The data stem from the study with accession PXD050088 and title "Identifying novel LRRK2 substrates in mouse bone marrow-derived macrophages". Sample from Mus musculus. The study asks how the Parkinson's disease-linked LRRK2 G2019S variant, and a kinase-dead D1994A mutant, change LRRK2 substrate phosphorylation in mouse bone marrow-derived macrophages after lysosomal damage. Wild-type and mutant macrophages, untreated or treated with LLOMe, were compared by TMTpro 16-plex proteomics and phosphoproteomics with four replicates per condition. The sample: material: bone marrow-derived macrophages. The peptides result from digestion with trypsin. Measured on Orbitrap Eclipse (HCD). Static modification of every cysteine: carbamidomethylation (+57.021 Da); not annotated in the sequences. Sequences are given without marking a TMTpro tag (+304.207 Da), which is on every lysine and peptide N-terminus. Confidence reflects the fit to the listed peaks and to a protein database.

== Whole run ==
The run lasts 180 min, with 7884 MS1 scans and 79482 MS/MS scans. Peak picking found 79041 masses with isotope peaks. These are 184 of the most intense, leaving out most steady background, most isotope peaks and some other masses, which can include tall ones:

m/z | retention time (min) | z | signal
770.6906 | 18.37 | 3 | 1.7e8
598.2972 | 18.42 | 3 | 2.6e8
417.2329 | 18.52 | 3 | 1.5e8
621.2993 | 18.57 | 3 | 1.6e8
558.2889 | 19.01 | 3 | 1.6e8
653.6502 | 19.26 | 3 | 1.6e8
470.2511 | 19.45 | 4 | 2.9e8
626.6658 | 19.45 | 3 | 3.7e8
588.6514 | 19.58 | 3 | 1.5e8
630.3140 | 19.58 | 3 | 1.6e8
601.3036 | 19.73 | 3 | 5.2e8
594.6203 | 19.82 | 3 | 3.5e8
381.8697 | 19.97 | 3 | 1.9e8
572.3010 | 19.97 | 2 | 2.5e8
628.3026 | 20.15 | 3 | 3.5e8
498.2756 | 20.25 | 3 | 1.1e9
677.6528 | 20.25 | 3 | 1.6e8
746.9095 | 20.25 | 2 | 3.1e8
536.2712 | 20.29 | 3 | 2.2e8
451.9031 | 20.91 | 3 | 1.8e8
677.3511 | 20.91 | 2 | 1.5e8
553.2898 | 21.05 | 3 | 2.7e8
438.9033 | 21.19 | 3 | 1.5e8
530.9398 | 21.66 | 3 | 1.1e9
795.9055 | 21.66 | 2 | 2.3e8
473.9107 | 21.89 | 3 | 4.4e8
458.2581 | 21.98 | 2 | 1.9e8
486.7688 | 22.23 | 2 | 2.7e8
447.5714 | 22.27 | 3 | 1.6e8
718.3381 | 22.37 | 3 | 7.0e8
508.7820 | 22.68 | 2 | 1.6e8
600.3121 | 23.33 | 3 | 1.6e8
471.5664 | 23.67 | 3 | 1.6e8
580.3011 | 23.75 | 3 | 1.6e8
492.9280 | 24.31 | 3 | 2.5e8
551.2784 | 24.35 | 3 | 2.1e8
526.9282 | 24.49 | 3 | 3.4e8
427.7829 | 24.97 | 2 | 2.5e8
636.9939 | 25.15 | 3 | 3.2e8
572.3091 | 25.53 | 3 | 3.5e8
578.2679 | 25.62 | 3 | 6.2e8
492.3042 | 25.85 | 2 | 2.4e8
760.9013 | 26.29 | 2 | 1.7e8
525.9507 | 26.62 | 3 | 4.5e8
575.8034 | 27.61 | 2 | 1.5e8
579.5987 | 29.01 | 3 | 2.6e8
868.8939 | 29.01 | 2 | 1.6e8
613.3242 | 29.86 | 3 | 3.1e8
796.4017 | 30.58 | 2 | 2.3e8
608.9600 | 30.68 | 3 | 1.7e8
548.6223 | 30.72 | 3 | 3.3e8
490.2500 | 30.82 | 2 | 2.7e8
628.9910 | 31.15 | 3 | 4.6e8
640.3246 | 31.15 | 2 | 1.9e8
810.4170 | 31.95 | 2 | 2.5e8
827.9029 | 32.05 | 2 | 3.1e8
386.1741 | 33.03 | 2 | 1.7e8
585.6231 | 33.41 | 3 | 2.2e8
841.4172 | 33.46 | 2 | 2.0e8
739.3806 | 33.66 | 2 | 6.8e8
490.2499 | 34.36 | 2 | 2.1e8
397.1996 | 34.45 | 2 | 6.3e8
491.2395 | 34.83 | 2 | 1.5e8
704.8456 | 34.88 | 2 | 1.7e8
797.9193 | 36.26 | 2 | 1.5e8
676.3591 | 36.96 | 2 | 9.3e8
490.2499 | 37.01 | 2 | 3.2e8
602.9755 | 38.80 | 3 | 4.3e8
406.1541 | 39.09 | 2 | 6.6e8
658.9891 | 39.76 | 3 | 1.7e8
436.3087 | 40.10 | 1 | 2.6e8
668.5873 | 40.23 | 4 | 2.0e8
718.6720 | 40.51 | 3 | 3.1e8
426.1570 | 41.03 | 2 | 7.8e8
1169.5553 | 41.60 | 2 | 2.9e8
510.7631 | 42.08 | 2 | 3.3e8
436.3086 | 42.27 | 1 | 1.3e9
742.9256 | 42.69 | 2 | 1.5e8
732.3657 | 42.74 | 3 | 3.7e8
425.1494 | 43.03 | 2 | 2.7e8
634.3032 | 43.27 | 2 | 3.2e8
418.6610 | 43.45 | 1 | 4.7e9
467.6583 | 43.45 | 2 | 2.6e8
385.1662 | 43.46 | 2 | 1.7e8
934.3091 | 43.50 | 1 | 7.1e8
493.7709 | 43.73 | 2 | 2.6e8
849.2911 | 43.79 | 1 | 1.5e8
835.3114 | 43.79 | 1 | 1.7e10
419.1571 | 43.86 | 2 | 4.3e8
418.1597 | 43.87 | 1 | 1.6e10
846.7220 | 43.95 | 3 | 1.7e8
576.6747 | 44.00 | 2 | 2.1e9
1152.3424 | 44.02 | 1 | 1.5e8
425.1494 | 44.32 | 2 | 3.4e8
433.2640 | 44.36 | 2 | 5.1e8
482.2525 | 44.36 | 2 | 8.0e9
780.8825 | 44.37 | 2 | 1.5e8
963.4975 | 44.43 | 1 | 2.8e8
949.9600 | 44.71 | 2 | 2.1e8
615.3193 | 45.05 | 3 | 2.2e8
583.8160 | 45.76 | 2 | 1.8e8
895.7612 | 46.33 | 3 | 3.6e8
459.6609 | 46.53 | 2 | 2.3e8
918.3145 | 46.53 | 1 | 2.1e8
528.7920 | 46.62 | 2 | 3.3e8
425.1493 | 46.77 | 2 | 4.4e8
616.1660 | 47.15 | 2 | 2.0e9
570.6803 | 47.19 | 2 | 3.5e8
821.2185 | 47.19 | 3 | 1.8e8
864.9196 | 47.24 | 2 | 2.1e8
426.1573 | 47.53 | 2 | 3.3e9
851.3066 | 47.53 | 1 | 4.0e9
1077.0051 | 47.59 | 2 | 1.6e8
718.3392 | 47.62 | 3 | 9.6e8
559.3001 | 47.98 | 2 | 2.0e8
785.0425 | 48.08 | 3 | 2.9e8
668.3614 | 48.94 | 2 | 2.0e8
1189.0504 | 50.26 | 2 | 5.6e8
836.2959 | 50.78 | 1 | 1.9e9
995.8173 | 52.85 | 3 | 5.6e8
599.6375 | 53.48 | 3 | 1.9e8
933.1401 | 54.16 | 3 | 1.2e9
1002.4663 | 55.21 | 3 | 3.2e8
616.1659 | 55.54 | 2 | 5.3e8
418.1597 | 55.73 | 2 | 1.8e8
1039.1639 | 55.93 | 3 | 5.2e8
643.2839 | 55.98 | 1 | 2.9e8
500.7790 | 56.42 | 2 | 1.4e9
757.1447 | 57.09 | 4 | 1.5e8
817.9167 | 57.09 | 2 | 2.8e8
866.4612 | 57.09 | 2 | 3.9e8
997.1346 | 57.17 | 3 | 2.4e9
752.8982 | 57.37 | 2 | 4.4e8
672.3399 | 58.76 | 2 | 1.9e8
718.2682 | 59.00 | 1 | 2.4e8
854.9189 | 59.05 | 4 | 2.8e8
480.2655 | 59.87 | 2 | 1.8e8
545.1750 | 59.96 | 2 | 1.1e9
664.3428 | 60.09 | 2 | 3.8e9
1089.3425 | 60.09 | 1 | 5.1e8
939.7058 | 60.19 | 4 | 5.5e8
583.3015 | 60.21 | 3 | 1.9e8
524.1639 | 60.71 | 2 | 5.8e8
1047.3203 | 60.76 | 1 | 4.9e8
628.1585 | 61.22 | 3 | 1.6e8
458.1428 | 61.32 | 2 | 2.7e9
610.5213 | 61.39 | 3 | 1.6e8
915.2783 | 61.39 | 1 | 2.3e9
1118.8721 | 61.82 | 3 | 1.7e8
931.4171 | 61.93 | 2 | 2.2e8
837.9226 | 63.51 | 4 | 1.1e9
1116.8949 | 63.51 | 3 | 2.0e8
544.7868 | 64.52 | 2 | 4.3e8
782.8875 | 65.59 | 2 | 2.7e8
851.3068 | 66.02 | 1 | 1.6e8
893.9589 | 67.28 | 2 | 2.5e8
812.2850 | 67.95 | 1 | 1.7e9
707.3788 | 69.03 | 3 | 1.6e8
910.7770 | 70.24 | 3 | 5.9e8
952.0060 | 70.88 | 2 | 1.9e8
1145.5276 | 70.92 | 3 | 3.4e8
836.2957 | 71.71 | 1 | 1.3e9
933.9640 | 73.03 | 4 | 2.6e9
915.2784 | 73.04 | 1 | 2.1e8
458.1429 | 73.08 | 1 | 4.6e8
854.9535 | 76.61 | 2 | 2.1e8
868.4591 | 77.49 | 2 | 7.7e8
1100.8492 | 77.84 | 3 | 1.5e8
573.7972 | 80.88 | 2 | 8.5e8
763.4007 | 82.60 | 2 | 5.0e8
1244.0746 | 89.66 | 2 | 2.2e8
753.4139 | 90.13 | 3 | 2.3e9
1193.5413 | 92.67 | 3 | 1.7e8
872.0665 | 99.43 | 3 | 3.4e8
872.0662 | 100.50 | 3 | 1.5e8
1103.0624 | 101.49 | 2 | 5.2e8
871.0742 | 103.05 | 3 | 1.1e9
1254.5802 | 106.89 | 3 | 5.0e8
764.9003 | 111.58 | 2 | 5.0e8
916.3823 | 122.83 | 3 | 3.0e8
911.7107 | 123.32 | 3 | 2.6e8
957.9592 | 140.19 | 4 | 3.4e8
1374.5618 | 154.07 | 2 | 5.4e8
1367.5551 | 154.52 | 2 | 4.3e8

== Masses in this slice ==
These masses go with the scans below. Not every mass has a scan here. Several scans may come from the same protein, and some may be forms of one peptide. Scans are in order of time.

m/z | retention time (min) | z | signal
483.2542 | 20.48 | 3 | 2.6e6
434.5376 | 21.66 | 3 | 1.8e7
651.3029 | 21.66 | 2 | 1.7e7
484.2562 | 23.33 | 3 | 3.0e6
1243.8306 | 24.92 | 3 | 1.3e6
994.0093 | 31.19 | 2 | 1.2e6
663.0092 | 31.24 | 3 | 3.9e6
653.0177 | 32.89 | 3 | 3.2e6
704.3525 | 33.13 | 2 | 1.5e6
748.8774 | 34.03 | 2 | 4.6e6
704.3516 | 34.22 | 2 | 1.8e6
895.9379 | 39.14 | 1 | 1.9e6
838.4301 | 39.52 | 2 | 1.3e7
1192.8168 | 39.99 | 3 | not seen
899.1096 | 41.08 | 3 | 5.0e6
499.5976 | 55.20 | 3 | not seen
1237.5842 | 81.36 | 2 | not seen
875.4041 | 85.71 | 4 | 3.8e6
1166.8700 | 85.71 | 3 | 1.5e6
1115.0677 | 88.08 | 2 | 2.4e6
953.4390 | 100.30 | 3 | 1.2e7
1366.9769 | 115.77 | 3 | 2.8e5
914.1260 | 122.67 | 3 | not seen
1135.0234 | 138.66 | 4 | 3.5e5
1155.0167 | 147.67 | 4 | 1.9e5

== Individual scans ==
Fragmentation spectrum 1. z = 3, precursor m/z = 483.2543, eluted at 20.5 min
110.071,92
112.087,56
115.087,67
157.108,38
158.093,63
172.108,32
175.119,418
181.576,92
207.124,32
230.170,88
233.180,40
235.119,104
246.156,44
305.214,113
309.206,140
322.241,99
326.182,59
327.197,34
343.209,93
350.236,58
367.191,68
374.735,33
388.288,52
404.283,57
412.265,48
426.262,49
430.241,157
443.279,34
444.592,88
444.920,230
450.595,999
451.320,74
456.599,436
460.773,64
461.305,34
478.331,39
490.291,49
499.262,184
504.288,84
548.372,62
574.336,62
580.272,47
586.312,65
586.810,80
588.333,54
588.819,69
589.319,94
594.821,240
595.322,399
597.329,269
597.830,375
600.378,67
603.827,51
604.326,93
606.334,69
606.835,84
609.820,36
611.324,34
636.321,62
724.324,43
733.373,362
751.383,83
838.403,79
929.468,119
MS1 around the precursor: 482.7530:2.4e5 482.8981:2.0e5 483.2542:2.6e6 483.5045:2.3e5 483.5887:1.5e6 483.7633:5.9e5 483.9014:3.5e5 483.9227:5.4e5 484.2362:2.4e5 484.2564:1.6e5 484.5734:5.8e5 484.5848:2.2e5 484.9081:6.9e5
Fragment matches:
ion	m/z
y1	175.119
y2	246.156
y3	343.209
y3^2	172.108
y4	430.241
b1	404.283
b2	461.305
b3^2	309.206
b5^2	426.262
y1-18	157.108
y1-17	158.093
y3-17	326.182
y5-98	499.262
y6-98	636.321
y7-98	733.373
y7-98^2	367.191
b3-17	600.378
b6-98^2	460.773
b7-98^2	504.288
b9-98^2	588.333
parent-98^3	450.595
PH-28 internal	207.124
PH internal	235.119
immonium H	110.071
immonium R-17	112.087
cleaved tag	305.214
Assignment: VGRPHS(+79.97)SPAR 99%
Source protein: T-complex protein 11-like protein 1 (Tcp11l1, Q8BTG3)

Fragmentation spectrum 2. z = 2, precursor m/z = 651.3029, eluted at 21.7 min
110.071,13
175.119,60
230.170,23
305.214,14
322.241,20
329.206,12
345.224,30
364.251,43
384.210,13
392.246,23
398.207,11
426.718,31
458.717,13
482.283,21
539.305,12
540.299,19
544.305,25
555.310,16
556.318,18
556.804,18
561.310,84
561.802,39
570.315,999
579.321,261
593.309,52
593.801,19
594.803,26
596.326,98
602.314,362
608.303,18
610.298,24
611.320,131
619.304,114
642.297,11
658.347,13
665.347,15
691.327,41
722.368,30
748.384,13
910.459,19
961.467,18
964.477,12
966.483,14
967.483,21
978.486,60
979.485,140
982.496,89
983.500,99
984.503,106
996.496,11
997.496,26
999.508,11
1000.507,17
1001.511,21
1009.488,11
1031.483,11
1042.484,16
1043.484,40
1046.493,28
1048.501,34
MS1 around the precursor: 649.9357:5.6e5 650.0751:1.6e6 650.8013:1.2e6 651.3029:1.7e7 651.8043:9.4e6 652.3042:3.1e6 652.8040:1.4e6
Fragment matches:
ion	m/z
y1	175.119
y3	345.224
y4	482.283
y5	539.305
y6	596.326
b1	392.246
y7-98	665.347
b3-98	608.303
b7-98^2	458.717
a1	364.251
parent-98^2	602.314
parent-64^2	619.304
parent-18^2	642.297
immonium H	110.071
cleaved tag	305.214
Assignment: SM(+15.99)S(+79.97)GGHGLR 95%; S(+79.97)M(+15.99)SGGHGLR 5%
Positional isomers that this scan does not fully resolve.
Source protein: Tuberin (Tsc2, Q61037)

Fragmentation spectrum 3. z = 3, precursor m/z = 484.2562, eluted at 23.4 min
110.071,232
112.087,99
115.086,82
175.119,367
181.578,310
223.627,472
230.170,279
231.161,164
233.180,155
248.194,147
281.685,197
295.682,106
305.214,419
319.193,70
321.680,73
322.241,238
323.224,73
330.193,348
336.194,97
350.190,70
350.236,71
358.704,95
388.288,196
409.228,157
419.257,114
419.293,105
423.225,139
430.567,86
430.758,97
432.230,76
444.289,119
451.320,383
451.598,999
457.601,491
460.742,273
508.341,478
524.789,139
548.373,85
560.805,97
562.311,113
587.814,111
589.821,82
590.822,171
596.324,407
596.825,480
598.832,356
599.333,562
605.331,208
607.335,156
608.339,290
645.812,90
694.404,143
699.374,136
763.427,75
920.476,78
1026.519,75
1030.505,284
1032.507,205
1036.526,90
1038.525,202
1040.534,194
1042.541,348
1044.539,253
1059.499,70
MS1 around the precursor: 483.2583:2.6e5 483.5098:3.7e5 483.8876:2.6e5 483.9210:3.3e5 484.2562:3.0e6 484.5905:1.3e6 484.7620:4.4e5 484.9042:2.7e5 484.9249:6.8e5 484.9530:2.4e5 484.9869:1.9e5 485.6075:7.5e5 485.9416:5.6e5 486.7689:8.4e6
Fragment matches:
ion	m/z
y1	451.320
y2	508.341
y3^2	319.193
y4	694.404
b1^2	231.161
b2^2	295.682
y5-98	763.427
b3-98^2	330.193
b4-98^2	358.704
b5-98^2	423.225
parent-98^3	451.598
immonium R-17	112.087
cleaved tag	305.214
Assignment: RES(+79.97)GEGK 99%
Source protein: PHD finger protein 3 (Phf3, B2RQG2)

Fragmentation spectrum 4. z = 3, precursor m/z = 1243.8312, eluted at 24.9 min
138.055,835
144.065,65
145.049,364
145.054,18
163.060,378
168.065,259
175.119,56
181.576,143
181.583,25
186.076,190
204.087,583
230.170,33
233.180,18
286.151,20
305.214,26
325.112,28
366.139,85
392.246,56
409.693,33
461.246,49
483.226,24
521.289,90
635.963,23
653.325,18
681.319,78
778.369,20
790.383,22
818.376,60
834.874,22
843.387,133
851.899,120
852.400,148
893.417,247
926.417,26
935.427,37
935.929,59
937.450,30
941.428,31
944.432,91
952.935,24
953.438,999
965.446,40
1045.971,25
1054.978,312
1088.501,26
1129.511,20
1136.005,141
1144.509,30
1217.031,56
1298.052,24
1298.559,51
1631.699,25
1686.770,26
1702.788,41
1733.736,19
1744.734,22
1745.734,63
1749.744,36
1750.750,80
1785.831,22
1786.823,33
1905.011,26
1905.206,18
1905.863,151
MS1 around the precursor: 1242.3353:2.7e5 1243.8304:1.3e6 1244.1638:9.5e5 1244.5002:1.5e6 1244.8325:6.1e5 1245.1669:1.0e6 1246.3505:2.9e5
Fragment matches:
ion	m/z
y1	175.119
y4	461.246
b1	392.246
b2	521.289
b3	681.319
b4	818.376
b4^2	409.693
b5	965.446
b5^2	483.226
y2-17	286.151
a3	653.325
a4	790.383
a5	937.450
HexNAc fragment	138.055
HexNAc fragment	144.065
HexNAc-2H2O	168.065
HexNAc-H2O	186.076
HexNAc	204.087
HexHexNAc	366.139
Y1^3	635.963
Y0^2	851.899
Y1^2	953.438
Y2^2	1054.978
Y3^2	1136.005
Y4^2	1217.031
Y5^2	1298.052
Y0	1702.788
Y1	1905.863
cleaved tag	305.214
Y0^2 M+1	852.400
Y5^2 M+1	1298.559
Assignment: SECHFYN(+2026.69)GTQR 90%
Source protein: H-2 class II histocompatibility antigen, I-A beta chain (H2-Eb1, P18468) (or a close relative)

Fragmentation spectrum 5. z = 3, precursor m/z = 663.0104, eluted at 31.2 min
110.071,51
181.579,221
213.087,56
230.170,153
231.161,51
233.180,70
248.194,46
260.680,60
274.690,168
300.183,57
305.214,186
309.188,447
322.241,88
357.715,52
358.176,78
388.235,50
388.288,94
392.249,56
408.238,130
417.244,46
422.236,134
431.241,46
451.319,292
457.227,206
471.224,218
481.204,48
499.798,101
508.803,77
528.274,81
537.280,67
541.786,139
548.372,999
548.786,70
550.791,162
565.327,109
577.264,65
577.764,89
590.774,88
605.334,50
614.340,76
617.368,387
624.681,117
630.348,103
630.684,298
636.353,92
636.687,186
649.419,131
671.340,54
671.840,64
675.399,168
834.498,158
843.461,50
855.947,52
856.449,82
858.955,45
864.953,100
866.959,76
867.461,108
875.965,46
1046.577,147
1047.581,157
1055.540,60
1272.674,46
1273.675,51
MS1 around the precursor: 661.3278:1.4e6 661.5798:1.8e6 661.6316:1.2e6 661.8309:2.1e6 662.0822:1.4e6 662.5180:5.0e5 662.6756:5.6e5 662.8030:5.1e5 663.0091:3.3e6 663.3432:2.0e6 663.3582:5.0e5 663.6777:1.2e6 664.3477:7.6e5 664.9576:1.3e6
Fragment matches:
ion	m/z
y1	451.319
y2	548.372
y2^2	274.690
y3	649.419
y6	834.498
y8	1046.577
y10	1272.674
b1^2	231.161
b3^2	358.176
b5^2	471.224
b7^2	577.264
b3-98	617.368
b3-98^2	309.188
b4-98^2	357.715
b5-98	843.461
b5-98^2	422.236
b7-98	1055.540
b7-98^2	528.274
b11-98^2	671.340
parent-98^3	630.348
PD internal	213.087
cleaved tag	305.214
b7^2 M+1	577.764
b11-98^2 M+1	671.840
y8 M+1	1047.581
y10 M+1	1273.675
Assignment: RSS(+79.97)PEPDGGATPK 70%; RS(+79.97)SPEPDGGATPK 30%
Positional isomers that this scan does not fully resolve.
Source protein: SH2B adapter protein 2 (Sh2b2, Q9JID9)

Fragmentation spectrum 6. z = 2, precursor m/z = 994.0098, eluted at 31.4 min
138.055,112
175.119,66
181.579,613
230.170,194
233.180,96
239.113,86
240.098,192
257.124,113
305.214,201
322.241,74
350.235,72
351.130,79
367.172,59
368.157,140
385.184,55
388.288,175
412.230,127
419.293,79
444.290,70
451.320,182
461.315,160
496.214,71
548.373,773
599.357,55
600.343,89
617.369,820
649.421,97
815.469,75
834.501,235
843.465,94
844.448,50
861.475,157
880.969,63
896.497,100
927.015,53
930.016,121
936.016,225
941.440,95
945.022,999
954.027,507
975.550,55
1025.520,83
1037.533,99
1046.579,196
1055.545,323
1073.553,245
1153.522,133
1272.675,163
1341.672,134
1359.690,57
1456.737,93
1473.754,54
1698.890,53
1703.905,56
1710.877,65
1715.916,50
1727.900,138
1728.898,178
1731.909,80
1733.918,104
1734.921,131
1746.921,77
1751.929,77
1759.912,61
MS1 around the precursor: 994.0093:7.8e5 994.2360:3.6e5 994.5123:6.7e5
Fragment matches:
ion	m/z
y1	451.320
y2	548.373
y3	649.421
y6	834.501
y8	1046.579
y10	1272.675
b1	461.315
b5	941.440
b7	1153.522
b3-98	617.369
b5-98	843.465
b7-98	1055.545
b11-98	1341.672
parent-98^2	945.022
cleaved tag	305.214
Assignment: RSS(+79.97)PEPDGGATPK 90%; RS(+79.97)SPEPDGGATPK 5%
Positional isomers that this scan does not fully resolve.
Source protein: SH2B adapter protein 2 (Sh2b2, Q9JID9)

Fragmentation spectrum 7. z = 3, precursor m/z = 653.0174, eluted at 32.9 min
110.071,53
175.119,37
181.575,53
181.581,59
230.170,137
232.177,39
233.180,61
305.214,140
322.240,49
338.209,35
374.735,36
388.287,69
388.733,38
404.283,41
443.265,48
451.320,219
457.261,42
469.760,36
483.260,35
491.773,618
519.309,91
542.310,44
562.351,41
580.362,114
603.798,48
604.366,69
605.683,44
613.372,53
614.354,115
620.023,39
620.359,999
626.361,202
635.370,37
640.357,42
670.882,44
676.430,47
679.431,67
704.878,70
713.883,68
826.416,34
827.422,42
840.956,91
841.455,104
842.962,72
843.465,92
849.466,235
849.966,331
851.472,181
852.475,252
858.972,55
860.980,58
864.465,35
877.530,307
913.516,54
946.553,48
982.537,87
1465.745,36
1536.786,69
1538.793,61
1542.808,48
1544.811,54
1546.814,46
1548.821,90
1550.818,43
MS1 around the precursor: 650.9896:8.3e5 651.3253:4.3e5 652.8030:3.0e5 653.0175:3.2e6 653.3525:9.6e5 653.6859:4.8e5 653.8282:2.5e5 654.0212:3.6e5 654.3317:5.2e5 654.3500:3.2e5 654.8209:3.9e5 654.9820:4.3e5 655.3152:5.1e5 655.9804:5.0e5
Fragment matches:
ion	m/z
y1	451.320
y2	580.362
y3	679.431
y5	877.530
b1	404.283
b2	519.309
b3^2	338.209
b4^2	388.733
b5	913.516
b5^2	457.261
y2-18	562.351
y6-98	946.553
y7-98^2	542.310
y9-98^2	670.882
b6-98	982.537
b6-98^2	491.773
b9-98^2	640.357
b10-98^2	704.878
parent-98^3	620.359
immonium H	110.071
cleaved tag	305.214
Assignment: VDRTHS(+79.97)PTVEK 99%
Source protein: Zinc finger FYVE domain-containing protein 16 (Zfyve16, Q80U44)

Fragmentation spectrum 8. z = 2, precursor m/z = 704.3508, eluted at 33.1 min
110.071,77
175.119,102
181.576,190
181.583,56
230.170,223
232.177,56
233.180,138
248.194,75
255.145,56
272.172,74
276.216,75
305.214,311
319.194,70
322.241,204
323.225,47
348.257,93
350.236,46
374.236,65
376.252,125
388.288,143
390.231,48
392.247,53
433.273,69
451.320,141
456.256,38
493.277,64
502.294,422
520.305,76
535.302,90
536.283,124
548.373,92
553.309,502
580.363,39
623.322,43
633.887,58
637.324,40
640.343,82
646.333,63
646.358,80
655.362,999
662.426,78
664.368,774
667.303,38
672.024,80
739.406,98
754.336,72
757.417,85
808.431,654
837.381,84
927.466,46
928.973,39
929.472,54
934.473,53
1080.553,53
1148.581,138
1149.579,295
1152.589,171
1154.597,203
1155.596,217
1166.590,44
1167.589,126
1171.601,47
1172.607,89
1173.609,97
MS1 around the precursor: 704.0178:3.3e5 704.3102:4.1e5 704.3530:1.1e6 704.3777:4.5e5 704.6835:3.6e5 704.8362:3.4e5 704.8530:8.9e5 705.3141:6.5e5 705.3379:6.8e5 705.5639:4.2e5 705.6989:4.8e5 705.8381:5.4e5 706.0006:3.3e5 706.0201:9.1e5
Fragment matches:
ion	m/z
y1	175.119
y2	272.172
y4	456.256
y5	553.309
y6	640.343
y8	808.431
b1	376.252
b2	433.273
y2-17	255.145
y5-18	535.302
y5-17	536.283
y10-98	934.473
b3-98	502.294
b6-98	757.417
b6-18	837.381
a1	348.257
parent-98^2	655.362
cleaved tag	305.214
Assignment: AGS(+79.97)PASPPSPR 99%
Source protein: U7 snRNA-associated Sm-like protein LSm11 (Lsm11, Q8BUV6)

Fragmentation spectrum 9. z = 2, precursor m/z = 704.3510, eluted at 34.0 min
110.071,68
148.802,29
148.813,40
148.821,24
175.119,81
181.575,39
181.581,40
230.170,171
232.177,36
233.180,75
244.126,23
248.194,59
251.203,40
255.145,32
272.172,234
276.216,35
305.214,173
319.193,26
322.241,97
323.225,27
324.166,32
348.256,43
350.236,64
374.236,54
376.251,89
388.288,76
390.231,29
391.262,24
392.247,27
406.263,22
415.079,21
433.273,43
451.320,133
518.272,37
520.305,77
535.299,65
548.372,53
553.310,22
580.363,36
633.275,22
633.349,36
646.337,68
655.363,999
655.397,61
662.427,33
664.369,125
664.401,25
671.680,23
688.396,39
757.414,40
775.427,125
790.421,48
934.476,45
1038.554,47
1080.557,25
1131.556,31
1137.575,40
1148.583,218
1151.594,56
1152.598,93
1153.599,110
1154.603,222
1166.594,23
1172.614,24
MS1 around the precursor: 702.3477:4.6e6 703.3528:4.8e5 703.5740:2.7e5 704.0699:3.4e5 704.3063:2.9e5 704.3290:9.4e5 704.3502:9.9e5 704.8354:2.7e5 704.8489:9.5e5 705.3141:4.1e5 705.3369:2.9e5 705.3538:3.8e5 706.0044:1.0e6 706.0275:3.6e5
Same precursor as scan 8. A modification may sit on another residue here, which would move the fragments between the two sites. The peaks in common include that scan's b1, b2, y1 and y2.
Fragment matches:
ion	m/z
y1	175.119
y2	272.172
y5	633.275
b1	376.251
b2	433.273
b3	520.305
b5	688.396
b6	775.427
y2-17	255.145
y5-98	535.299
y8-98	790.421
y10-98	934.476
b6-18	757.414
b9-98	1038.554
a1	348.256
parent-98^2	655.363
cleaved tag	305.214
Assignment: AGSPASPPS(+79.97)PR 99%
Source protein: U7 snRNA-associated Sm-like protein LSm11 (Lsm11, Q8BUV6)

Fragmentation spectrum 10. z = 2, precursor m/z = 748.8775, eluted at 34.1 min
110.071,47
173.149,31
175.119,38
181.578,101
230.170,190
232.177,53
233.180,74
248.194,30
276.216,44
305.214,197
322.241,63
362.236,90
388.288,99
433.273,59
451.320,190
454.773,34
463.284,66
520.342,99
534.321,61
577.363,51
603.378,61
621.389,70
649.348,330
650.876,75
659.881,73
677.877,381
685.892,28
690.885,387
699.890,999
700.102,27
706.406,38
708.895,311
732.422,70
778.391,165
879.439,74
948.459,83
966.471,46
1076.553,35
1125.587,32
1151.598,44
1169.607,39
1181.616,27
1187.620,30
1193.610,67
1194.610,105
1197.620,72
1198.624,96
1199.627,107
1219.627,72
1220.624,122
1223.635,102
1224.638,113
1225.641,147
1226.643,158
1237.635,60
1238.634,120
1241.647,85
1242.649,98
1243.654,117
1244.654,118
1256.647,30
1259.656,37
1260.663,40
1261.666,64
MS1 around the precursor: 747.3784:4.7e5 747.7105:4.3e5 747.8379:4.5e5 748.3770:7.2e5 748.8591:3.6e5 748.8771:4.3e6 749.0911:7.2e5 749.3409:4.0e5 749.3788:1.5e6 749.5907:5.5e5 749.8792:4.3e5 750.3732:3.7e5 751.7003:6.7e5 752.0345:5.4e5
Fragment matches:
ion	m/z
y1	451.320
b1	362.236
b2	463.284
b3	534.321
b4	649.348
b5	778.391
b6	879.439
y2-98	520.342
y3-98	621.389
b7-98	948.459
parent-98^2	699.890
cleaved tag	305.214
Assignment: GTADETS(+79.97)K 99%
Source protein: AP-2 complex subunit mu (Ap2m1, P84091)

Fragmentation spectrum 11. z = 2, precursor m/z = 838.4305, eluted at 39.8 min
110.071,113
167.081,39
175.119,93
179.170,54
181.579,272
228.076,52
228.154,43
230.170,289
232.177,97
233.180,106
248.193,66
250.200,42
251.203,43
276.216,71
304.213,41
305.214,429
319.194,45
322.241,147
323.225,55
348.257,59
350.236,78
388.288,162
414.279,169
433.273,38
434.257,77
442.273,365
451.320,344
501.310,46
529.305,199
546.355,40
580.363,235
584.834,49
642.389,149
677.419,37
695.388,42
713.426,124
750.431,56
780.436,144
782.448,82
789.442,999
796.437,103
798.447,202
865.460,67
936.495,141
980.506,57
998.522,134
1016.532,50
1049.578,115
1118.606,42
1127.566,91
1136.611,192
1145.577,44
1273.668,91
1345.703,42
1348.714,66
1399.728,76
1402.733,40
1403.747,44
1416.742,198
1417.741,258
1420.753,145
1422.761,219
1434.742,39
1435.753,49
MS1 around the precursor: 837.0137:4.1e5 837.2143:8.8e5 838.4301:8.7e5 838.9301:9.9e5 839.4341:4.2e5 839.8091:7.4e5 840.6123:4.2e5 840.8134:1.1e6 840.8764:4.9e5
Fragment matches:
ion	m/z
y1	451.320
y2	580.363
y3	695.388
y4	796.437
b1	442.273
b2	529.305
b3	642.389
b4	713.426
y5-98	865.460
y6-98	936.495
y7-98	1049.578
y8-98	1136.611
b5-98	782.448
b7-98	998.522
b8-98	1127.566
a1	414.279
a2	501.310
parent-98^2	789.442
immonium H	110.071
cleaved tag	305.214
Assignment: HSLAS(+79.97)TDEK 95%
Source protein: Prolow-density lipoprotein receptor-related protein 1 (Lrp1, Q91ZX7)

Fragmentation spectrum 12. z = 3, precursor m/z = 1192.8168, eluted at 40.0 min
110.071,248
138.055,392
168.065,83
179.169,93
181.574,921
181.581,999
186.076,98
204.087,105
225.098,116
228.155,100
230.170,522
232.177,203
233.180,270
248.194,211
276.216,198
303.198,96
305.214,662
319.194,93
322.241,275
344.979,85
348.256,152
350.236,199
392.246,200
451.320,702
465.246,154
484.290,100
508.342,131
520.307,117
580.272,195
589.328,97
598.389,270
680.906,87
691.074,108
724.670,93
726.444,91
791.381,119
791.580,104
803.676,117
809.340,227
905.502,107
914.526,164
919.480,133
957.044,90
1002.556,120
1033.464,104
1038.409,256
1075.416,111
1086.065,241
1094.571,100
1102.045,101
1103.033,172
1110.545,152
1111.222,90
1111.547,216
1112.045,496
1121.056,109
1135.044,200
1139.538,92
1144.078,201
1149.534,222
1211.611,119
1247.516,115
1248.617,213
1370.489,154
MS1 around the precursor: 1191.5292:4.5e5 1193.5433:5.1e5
Fragment matches:
ion	m/z
y1	451.320
y2	598.389
y3	726.444
y5	914.526
y8	1248.617
b1	465.246
b2	580.272
b4	809.340
b6	1038.409
b9	1370.489
immonium H	110.071
cleaved tag	305.214
Assignment: CDNDNDCGDNSDEAGCSHSCSSTQFK as its M+1 isotope 90%
Source protein: Prolow-density lipoprotein receptor-related protein 1 (Lrp1, Q91ZX7)

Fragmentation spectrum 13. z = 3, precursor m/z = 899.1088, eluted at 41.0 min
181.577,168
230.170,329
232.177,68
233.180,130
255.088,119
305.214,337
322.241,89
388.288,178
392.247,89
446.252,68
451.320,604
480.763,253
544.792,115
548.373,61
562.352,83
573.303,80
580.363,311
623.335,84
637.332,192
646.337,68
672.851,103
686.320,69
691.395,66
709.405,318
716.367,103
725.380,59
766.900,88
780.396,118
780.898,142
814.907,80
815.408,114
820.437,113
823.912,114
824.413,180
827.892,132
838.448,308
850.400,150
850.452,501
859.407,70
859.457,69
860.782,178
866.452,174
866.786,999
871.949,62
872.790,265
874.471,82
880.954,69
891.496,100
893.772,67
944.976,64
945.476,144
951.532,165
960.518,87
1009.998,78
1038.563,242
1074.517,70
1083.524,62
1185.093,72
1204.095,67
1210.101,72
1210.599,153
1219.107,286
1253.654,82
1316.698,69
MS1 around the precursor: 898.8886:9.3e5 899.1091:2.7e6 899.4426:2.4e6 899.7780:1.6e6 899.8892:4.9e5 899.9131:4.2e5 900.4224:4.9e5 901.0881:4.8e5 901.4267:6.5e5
Fragment matches:
ion	m/z
y1	451.320
y2	580.363
y3	709.405
y4	838.448
y5	951.532
y6	1038.563
y8	1253.654
b1	392.247
b5	891.496
b5^2	446.252
b9^2	686.320
y2-18	562.352
y3-18	691.395
y4-18	820.437
b5-17	874.471
b6-98	960.518
b6-98^2	480.763
b7-98^2	544.792
b8-98^2	573.303
b9-98^2	637.332
b10-98^2	672.851
b11-98^2	716.367
b12-98^2	780.396
b13-98^2	823.912
b15-98^2	944.976
parent-98^3	866.452
cleaved tag	305.214
b12-98^2 M+1	780.898
b13-98^2 M+1	824.413
b15-98^2 M+1	945.476
Assignment: SQRTNS(+79.97)QGQASQSLEEEK 99%
Source protein: Abscission/NoCut checkpoint regulator (Zfyve19, Q9DAZ9)

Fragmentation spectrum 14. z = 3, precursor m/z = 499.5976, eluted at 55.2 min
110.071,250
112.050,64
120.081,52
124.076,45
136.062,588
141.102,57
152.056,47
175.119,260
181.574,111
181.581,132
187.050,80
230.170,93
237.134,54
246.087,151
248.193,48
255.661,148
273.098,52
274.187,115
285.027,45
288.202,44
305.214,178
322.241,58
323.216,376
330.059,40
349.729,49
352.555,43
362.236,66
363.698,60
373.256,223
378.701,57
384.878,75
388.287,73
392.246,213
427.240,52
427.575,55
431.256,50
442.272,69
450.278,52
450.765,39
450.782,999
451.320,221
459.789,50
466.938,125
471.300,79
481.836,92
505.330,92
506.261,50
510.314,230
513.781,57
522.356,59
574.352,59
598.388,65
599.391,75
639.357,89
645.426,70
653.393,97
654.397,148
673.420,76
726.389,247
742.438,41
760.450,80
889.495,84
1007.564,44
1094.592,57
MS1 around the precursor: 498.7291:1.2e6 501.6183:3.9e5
Fragment matches:
ion	m/z
y1	175.119
y2	274.187
y3	373.256
y4	510.314
y4^2	255.661
y5	639.357
y6	726.389
y6^2	363.698
b1	392.246
b2	505.330
y9-98	1007.564
b3-98	574.352
b4-98	673.420
b5-98	760.450
b6-98	889.495
b7-98^2	513.781
parent-98^3	466.938
immonium H	110.071
cleaved tag	305.214
Assignment: SIS(+79.97)VSEHVVR 99%
Source protein: Tuberin (Tsc2, Q61037)

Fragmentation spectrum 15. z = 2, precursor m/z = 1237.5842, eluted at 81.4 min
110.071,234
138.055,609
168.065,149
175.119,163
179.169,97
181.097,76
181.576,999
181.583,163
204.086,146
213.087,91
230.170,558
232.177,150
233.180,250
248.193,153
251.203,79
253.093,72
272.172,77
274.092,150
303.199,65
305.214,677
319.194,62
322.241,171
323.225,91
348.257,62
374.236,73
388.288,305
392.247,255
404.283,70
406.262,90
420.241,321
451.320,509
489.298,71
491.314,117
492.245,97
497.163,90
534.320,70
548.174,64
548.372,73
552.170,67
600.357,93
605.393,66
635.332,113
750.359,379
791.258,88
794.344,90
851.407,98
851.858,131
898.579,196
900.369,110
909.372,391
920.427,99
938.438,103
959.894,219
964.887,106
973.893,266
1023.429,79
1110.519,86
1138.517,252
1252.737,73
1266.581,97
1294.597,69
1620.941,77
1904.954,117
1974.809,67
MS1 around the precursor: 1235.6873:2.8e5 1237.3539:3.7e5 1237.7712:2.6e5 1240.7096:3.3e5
Fragment matches:
ion	m/z
y1	175.119
y2	272.172
b1	392.247
b2	491.314
immonium H	110.071
cleaved tag	305.214
Assignment: SVTHS(+79.97)KQS(+79.97)M(+15.99)TTETPR 35%; SVT(+79.97)HS(+79.97)KQSM(+15.99)TTETPR 15%; SVTHS(+79.97)KQSM(+15.99)TTET(+79.97)PR 10%; SVT(+79.97)HSKQS(+79.97)M(+15.99)TTETPR 10%
Positional isomers that this scan does not fully resolve.
Source protein: PHD finger protein 3 (Phf3, B2RQG2), if the peptide is right

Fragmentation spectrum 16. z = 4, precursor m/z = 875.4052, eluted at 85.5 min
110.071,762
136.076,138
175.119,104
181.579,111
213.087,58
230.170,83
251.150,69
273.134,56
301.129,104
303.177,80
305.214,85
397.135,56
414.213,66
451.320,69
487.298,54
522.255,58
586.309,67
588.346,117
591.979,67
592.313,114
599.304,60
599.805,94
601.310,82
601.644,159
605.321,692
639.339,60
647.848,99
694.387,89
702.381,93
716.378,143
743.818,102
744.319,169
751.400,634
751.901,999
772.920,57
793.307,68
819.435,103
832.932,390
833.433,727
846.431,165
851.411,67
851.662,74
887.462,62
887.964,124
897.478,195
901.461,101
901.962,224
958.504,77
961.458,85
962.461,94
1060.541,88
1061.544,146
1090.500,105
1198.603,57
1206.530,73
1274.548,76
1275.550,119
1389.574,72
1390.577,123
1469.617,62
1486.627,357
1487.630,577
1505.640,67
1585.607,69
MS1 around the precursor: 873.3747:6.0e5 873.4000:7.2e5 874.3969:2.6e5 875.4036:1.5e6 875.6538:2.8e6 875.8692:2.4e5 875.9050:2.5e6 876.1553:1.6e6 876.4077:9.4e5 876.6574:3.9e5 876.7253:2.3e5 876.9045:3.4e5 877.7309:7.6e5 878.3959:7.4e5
Fragment matches:
ion	m/z
y1	175.119
y2	303.177
y4	487.298
y5	588.346
y7	846.431
y8	961.458
y9	1090.500
b3	605.321
b4	702.381
b11^2	751.400
b12^2	832.932
b13^2	901.461
b13^3	601.310
y11-98	1274.548
y12-98	1389.574
y13-98	1486.627
y13-98^2	743.818
DP internal	213.087
HL internal	251.150
YH-28 internal	273.134
YH internal	301.129
YHL internal	414.213
immonium H	110.071
immonium Y	136.076
cleaved tag	305.214
b13^3 M+1	601.644
y13-98^2 M+1	744.319
b11^2 M+1	751.901
b12^2 M+1	833.433
y8 M+1	962.461
y11-98 M+1	1275.550
y13-98 M+1	1487.630
Assignment: GQDPSRVTLQDYHLPDS(+79.97)DEDEETAIQR 99%
Source protein: Abscission/NoCut checkpoint regulator (Zfyve19, Q9DAZ9)

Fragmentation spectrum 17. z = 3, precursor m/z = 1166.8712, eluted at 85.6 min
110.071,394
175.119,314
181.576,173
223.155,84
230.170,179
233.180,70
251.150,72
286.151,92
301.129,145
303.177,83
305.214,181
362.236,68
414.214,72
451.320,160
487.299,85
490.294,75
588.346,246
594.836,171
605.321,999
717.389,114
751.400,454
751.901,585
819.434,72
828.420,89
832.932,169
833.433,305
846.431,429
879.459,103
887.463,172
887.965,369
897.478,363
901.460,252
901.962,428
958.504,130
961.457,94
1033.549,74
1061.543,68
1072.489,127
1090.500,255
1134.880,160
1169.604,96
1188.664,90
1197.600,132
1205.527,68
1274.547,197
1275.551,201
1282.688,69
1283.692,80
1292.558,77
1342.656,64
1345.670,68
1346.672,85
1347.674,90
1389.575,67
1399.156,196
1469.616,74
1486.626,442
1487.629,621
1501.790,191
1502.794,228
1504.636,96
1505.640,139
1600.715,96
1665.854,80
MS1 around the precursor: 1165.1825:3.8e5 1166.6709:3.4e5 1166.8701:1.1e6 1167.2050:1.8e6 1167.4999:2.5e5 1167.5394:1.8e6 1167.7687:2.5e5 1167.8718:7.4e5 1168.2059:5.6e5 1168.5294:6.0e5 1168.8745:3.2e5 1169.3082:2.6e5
Same neutral mass as scan 16, in a different charge state and at about the same time. Shared peaks include that scan's b13^2, y1, y2, y4, y5, y7, y8 and y9.
Fragment matches:
ion	m/z
y1	175.119
y2	303.177
y4	487.299
y5	588.346
y6	717.389
y7	846.431
y8	961.457
y9	1090.500
y10	1205.527
b1	362.236
b2	490.294
b3	605.321
b11	1501.790
b11^2	751.400
b12^2	832.932
b13^2	901.460
y2-17	286.151
y7-18	828.420
y9-18	1072.489
y11-98	1274.547
y12-98	1389.575
y13-98	1486.626
HL-28 internal	223.155
HL internal	251.150
YH internal	301.129
YHL internal	414.214
immonium H	110.071
cleaved tag	305.214
b11^2 M+1	751.901
b12^2 M+1	833.433
b13^2 M+1	901.962
y11-98 M+1	1275.551
y13-98 M+1	1487.629
b11 M+1	1502.794
Assignment: GQDPSRVTLQDYHLPDS(+79.97)DEDEETAIQR 99%
Source protein: Abscission/NoCut checkpoint regulator (Zfyve19, Q9DAZ9)

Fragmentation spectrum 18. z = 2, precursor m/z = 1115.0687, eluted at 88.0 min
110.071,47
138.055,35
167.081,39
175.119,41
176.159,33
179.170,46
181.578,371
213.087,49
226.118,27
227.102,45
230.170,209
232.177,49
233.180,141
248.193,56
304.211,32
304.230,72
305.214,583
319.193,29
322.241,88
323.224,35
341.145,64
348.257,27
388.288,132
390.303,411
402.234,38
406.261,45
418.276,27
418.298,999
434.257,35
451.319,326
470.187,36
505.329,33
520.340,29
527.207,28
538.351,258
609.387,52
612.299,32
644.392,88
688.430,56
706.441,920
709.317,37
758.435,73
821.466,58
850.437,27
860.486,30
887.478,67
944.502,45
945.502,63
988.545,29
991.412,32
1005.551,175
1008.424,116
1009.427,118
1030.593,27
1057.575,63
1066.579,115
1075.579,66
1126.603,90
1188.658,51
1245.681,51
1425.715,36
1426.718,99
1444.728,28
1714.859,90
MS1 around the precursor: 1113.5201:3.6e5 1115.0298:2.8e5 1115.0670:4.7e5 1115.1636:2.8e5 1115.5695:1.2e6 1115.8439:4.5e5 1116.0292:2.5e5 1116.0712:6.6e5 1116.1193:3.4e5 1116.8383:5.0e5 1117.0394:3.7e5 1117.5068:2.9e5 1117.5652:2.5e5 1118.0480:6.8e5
Fragment matches:
ion	m/z
y1	451.319
y2	538.351
y3	609.387
y4	706.441
y5	821.466
y7	1005.551
b1	418.298
b3	644.392
b4	758.435
b5	887.478
b6	944.502
b7	1057.575
y2-18	520.340
y4-18	688.430
b8-98	1126.603
b11-98	1425.715
a1	390.303
DP internal	213.087
PE internal	227.102
PEN internal	341.145
PENE internal	470.187
PENEG internal	527.207
cleaved tag	305.214
Assignment: LPENEGIS(+79.97)PSDPASK 99%
Source protein: Zinc finger FYVE domain-containing protein 16 (Zfyve16, Q80U44)

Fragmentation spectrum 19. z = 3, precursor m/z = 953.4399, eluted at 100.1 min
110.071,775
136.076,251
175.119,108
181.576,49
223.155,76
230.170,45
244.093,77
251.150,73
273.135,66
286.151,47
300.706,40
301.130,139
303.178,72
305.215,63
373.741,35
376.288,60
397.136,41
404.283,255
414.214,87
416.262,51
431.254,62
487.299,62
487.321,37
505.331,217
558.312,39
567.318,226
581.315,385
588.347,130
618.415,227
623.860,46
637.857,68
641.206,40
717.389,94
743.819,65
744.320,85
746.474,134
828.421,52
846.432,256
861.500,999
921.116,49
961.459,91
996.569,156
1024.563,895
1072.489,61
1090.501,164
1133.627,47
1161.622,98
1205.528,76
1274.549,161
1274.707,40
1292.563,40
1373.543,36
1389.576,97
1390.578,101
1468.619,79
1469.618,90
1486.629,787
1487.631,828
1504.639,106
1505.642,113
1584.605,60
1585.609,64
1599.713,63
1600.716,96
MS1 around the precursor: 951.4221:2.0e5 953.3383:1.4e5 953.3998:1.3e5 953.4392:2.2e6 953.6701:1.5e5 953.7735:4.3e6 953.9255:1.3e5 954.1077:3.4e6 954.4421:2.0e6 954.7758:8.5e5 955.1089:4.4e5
Relative to scan 16, the neutral mass is about 640.29 Da lighter. Shared peaks include scan 16's y1, y2, y4, y5, y7, y8 and y9. Shifted by that mass, divided by the ion's charge: scan 16's b13^2 to 581.315 (b7^2 here).
Fragment matches:
ion	m/z
y1	175.119
y2	303.178
y3	416.262
y4	487.299
y5	588.347
y6	717.389
y7	846.432
y8	961.459
y9	1090.501
y10	1205.528
y13	1584.605
b1	404.283
b2	505.331
b3	618.415
b4	746.474
b5	861.500
b6	1024.563
b7	1161.622
b7^2	581.315
b8	1274.707
b8^2	637.857
y2-17	286.151
y7-18	828.421
y9-18	1072.489
y11-98	1274.549
y12-98	1389.576
y13-98	1486.629
y13-98^2	743.819
y14-98	1599.713
b2-18	487.321
a1	376.288
a6	996.569
a7	1133.627
HL-28 internal	223.155
QD internal	244.093
HL internal	251.150
YH-28 internal	273.135
YH internal	301.130
YHL internal	414.214
immonium H	110.071
immonium Y	136.076
cleaved tag	305.215
y13-98^2 M+1	744.320
y12-98 M+1	1390.578
y13-98 M+1	1487.631
y13 M+1	1585.609
y14-98 M+1	1600.716
Assignment: VTLQDYHLPDS(+79.97)DEDEETAIQR 99%
Source protein: Abscission/NoCut checkpoint regulator (Zfyve19, Q9DAZ9)

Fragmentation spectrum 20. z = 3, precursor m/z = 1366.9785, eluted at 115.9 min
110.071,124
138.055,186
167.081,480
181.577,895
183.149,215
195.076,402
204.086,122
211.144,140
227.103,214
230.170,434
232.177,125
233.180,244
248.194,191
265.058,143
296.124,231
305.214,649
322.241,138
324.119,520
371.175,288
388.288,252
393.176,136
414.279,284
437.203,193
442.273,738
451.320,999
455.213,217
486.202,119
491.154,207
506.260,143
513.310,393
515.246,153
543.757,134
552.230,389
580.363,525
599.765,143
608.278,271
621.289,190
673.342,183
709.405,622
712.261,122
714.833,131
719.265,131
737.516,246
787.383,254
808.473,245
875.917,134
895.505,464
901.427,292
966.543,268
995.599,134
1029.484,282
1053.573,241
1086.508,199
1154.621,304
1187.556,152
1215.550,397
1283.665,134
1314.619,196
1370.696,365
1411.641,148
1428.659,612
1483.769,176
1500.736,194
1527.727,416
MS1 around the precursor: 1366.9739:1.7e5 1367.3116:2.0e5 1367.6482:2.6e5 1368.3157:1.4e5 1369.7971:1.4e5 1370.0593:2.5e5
Fragment matches:
ion	m/z
y1	451.320
y2	580.363
y3	709.405
y4	808.473
y5	895.505
y6	966.543
y7	1053.573
y8	1154.621
y9	1283.665
y10	1370.696
y11	1483.769
b1	442.273
b2	513.310
b3	673.342
b4	787.383
b5	901.427
b6	1029.484
b6^2	515.246
b7	1086.508
b7^2	543.757
b8	1215.550
b8^2	608.278
b9	1314.619
b10	1428.659
b10^2	714.833
b11	1527.727
b8-17^2	599.765
b10-17	1411.641
a1	414.279
a8	1187.556
PL-28 internal	183.149
PL internal	211.144
PE internal	227.103
PS(+79.97) internal	265.058
CPL internal	371.175
PELD internal	455.213
LDCP internal	486.202
PS(+79.97)PE internal	491.154
PS(+79.97)PELD internal	719.265
immonium H	110.071
cleaved tag	305.214
Assignment: HACNNQGEVNVPS(+79.97)PELDCPLLSETSASVEEK 99%
Source protein: PHD finger protein 3 (Phf3, B2RQG2)

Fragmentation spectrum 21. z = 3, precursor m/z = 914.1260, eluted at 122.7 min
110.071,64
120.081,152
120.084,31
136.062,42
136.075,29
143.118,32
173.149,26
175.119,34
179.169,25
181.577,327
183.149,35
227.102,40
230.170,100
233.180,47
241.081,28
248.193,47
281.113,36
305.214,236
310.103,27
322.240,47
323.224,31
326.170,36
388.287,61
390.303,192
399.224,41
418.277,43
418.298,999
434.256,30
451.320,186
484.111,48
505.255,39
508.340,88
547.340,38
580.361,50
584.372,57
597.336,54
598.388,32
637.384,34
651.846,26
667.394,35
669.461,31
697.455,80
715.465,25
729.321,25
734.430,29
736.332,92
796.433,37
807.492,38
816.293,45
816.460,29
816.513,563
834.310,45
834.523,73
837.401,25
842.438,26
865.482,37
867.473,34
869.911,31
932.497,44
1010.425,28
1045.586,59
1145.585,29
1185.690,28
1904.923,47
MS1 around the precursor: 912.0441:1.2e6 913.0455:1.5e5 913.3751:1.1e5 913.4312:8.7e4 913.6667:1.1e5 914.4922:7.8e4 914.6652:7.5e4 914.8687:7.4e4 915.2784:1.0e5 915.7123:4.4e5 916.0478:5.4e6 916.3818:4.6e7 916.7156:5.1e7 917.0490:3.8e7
Fragment matches:
ion	m/z
y1	451.320
y2	580.361
y3	667.394
y4	796.433
y5	867.473
b1	434.256
b2	547.340
b5	932.497
b6	1045.586
immonium Y	136.075
cleaved tag	305.214
Assignment: ELQQELQEY(+79.97)EVVAESEK as its M+1 isotope 90%
Source protein: Synapse-associated protein 1 (Syap1, Q9D5V6)

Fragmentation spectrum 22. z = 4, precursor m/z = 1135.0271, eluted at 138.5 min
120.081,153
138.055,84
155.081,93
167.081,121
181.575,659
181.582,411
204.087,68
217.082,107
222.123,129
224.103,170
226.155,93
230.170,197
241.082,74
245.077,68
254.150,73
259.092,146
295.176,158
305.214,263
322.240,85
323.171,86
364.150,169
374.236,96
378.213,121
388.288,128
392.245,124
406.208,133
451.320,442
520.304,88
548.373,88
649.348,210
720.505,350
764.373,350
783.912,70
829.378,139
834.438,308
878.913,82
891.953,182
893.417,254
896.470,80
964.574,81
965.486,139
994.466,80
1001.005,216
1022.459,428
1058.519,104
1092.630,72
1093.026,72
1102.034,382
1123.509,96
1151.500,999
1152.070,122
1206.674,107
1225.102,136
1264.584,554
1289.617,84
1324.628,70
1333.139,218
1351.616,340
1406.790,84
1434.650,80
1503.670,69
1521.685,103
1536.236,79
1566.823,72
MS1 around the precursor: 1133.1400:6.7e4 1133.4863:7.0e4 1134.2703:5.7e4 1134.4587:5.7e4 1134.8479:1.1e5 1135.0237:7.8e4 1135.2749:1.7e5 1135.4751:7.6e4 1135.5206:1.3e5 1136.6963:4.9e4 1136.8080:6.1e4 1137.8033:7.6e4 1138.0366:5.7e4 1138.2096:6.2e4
Fragment matches:
ion	m/z
y1	451.320
y3	720.505
y5	964.574
y6	1092.630
y7	1206.674
y9	1406.790
y10	1566.823
y10^2	783.912
y11^2	834.438
y12^2	891.953
y13^2	965.486
y14^2	1001.005
y15^2	1058.519
y16^2	1102.034
y18^2	1225.102
y19^2	1289.617
y20^2	1333.139
b1	392.245
b2	520.304
b3	649.348
b4	764.373
b5	893.417
b6	1022.459
b7	1151.500
b8	1264.584
b9	1351.616
y16-18^2	1093.026
y20-17^2	1324.628
b10-18	1434.650
b11-98	1521.685
a6	994.466
a7	1123.509
PG internal	155.081
SE internal	217.082
EE-18 internal	241.082
ED internal	245.077
PGV internal	254.150
EE internal	259.092
SEF internal	364.150
immonium F	120.081
cleaved tag	305.214
Assignment: SQEDEEEISTS(+79.97)PGVSEFVSDAFDTCSLNQEDLRK 85%; SQEDEEEIST(+79.97)SPGVSEFVSDAFDTCSLNQEDLRK 10%
Positional isomers that this scan does not fully resolve.
Source protein: Synapse-associated protein 1 (Syap1, Q9D5V6)

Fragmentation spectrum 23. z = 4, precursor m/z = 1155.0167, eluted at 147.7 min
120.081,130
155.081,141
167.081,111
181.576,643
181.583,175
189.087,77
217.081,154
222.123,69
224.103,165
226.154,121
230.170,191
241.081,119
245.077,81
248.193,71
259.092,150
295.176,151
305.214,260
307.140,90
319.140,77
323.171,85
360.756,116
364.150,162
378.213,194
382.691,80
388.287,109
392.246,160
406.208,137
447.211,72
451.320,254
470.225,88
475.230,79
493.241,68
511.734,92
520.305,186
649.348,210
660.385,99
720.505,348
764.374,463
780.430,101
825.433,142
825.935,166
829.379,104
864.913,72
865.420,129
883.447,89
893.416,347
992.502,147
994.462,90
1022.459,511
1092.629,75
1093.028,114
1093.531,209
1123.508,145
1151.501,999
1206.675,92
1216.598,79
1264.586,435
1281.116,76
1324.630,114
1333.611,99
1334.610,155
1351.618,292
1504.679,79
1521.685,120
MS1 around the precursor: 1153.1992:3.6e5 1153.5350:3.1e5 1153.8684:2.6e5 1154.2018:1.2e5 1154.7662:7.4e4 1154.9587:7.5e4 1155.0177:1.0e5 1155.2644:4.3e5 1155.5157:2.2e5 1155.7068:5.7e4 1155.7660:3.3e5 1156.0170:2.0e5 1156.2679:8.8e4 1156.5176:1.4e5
Fragment matches:
ion	m/z
y1	451.320
y3	720.505
y3^2	360.756
y6	1092.629
y7	1206.675
y8^2	660.385
b1	392.246
b2	520.305
b3	649.348
b4	764.374
b5	893.416
b6	1022.459
b7	1151.501
b8	1264.586
b9	1351.618
y11-98^2	825.433
y11-18^2	865.420
y16-98^2	1093.028
b9-18	1333.611
b11-98	1521.685
a6	994.462
a7	1123.508
PG internal	155.081
ST internal	189.087
SE internal	217.081
EE-18 internal	241.081
ED internal	245.077
EE internal	259.092
SEF internal	364.150
PGVSE internal	470.225
immonium F	120.081
cleaved tag	305.214
y11-98^2 M+1	825.935
y16-98^2 M+1	1093.531
b9-18 M+1	1334.610
Assignment: SQEDEEEISTS(+79.97)PGVSEFVSDAFDTCS(+79.97)LNQEDLRK 40%; SQEDEEEISTS(+79.97)PGVSEFVSDAFDT(+79.97)CSLNQEDLRK 30%; SQEDEEEISTS(+79.97)PGVSEFVS(+79.97)DAFDTCSLNQEDLRK 5%; SQEDEEEISTSPGVS(+79.97)EFVSDAFDTCS(+79.97)LNQEDLRK 5%
Positional isomers that this scan does not fully resolve.
Source protein: Synapse-associated protein 1 (Syap1, Q9D5V6)

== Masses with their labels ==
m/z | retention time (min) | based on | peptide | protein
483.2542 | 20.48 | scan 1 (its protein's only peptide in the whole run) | VGRPHS(+79.97)SPAR | Tcp11l1 (rests on one peptide)
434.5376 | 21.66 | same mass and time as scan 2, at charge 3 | SM(+15.99)S(+79.97)GGHGLR (site uncertain) | Tsc2
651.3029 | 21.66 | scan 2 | SM(+15.99)S(+79.97)GGHGLR (site uncertain) | Tsc2
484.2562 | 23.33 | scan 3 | RES(+79.97)GEGK | Phf3
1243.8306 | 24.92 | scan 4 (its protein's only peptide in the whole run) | SECHFYN(+2026.69)GTQR | H2-Eb1 (or a close relative) (rests on one peptide)
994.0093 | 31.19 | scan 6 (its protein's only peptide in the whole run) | RSS(+79.97)PEPDGGATPK (site uncertain) | Sh2b2 (rests on one peptide)
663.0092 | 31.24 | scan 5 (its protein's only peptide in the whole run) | RSS(+79.97)PEPDGGATPK (site uncertain) | Sh2b2 (rests on one peptide)
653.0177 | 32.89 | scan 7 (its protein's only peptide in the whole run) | VDRTHS(+79.97)PTVEK | Zfyve16 (rests on one peptide)
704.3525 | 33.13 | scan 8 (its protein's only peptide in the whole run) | AGS(+79.97)PASPPSPR | Lsm11 (rests on one peptide)
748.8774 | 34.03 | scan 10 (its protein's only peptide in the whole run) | GTADETS(+79.97)K | Ap2m1 (rests on one peptide)
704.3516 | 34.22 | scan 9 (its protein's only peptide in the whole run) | AGSPASPPS(+79.97)PR | Lsm11 (rests on one peptide)
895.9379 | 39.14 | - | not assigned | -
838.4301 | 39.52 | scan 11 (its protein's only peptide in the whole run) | HSLAS(+79.97)TDEK | Lrp1 (rests on one peptide)
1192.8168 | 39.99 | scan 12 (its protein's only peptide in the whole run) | CDNDNDCGDNSDEAGCSHSCSSTQFK as its M+1 isotope | Lrp1 (rests on one peptide)
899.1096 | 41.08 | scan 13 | SQRTNS(+79.97)QGQASQSLEEEK | Zfyve19
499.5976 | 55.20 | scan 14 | SIS(+79.97)VSEHVVR | Tsc2
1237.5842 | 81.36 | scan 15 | SVTHS(+79.97)KQS(+79.97)M(+15.99)TTETPR (only a guess) | Phf3, if the peptide is right
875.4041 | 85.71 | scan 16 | GQDPSRVTLQDYHLPDS(+79.97)DEDEETAIQR | Zfyve19
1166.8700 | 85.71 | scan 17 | GQDPSRVTLQDYHLPDS(+79.97)DEDEETAIQR | Zfyve19
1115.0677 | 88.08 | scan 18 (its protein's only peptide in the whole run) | LPENEGIS(+79.97)PSDPASK | Zfyve16 (rests on one peptide)
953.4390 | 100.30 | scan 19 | VTLQDYHLPDS(+79.97)DEDEETAIQR | Zfyve19
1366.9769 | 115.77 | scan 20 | HACNNQGEVNVPS(+79.97)PELDCPLLSETSASVEEK | Phf3
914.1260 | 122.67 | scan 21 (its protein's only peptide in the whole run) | ELQQELQEY(+79.97)EVVAESEK as its M+1 isotope | Syap1 (rests on one peptide)
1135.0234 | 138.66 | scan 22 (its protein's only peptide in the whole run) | SQEDEEEISTS(+79.97)PGVSEFVSDAFDTCSLNQEDLRK (site uncertain) | Syap1 (rests on one peptide)
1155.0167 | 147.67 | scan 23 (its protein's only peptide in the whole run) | SQEDEEEISTS(+79.97)PGVSEFVSDAFDTCS(+79.97)LNQEDLRK (site uncertain) | Syap1 (rests on one peptide)

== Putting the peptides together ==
- Scans 2 and 14: 2 peptides of Tuberin (Tsc2, Q61037). These scans cover residues 979-988 and 1130-1138 of its 1814 residues.
- Scans 3 and 20: 2 peptides of PHD finger protein 3 (Phf3, B2RQG2). These scans cover residues 237-267 and 811-817 of its 2025 residues. Scan 15 may belong here too.
- Scans 7 and 18: 2 peptides of Zinc finger FYVE domain-containing protein 16 (Zfyve16, Q80U44). These scans cover residues 303-317 and 901-911 of its 1528 residues.
- Scans 11 and 12: 2 peptides of Prolow-density lipoprotein receptor-related protein 1 (Lrp1, Q91ZX7). These scans cover residues 997-1022 and 4520-4528 of its 4545 residues.
- Scans 13, 16, 17 and 19: 3 peptides of Abscission/NoCut checkpoint regulator (Zfyve19, Q9DAZ9). These scans cover residues 214-231 and 264-290 of its 389 residues.
- Scans 21, 22 and 23: 2 peptides of Synapse-associated protein 1 (Syap1, Q9D5V6). These scans cover residues 273-306 and 333-349 of its 365 residues.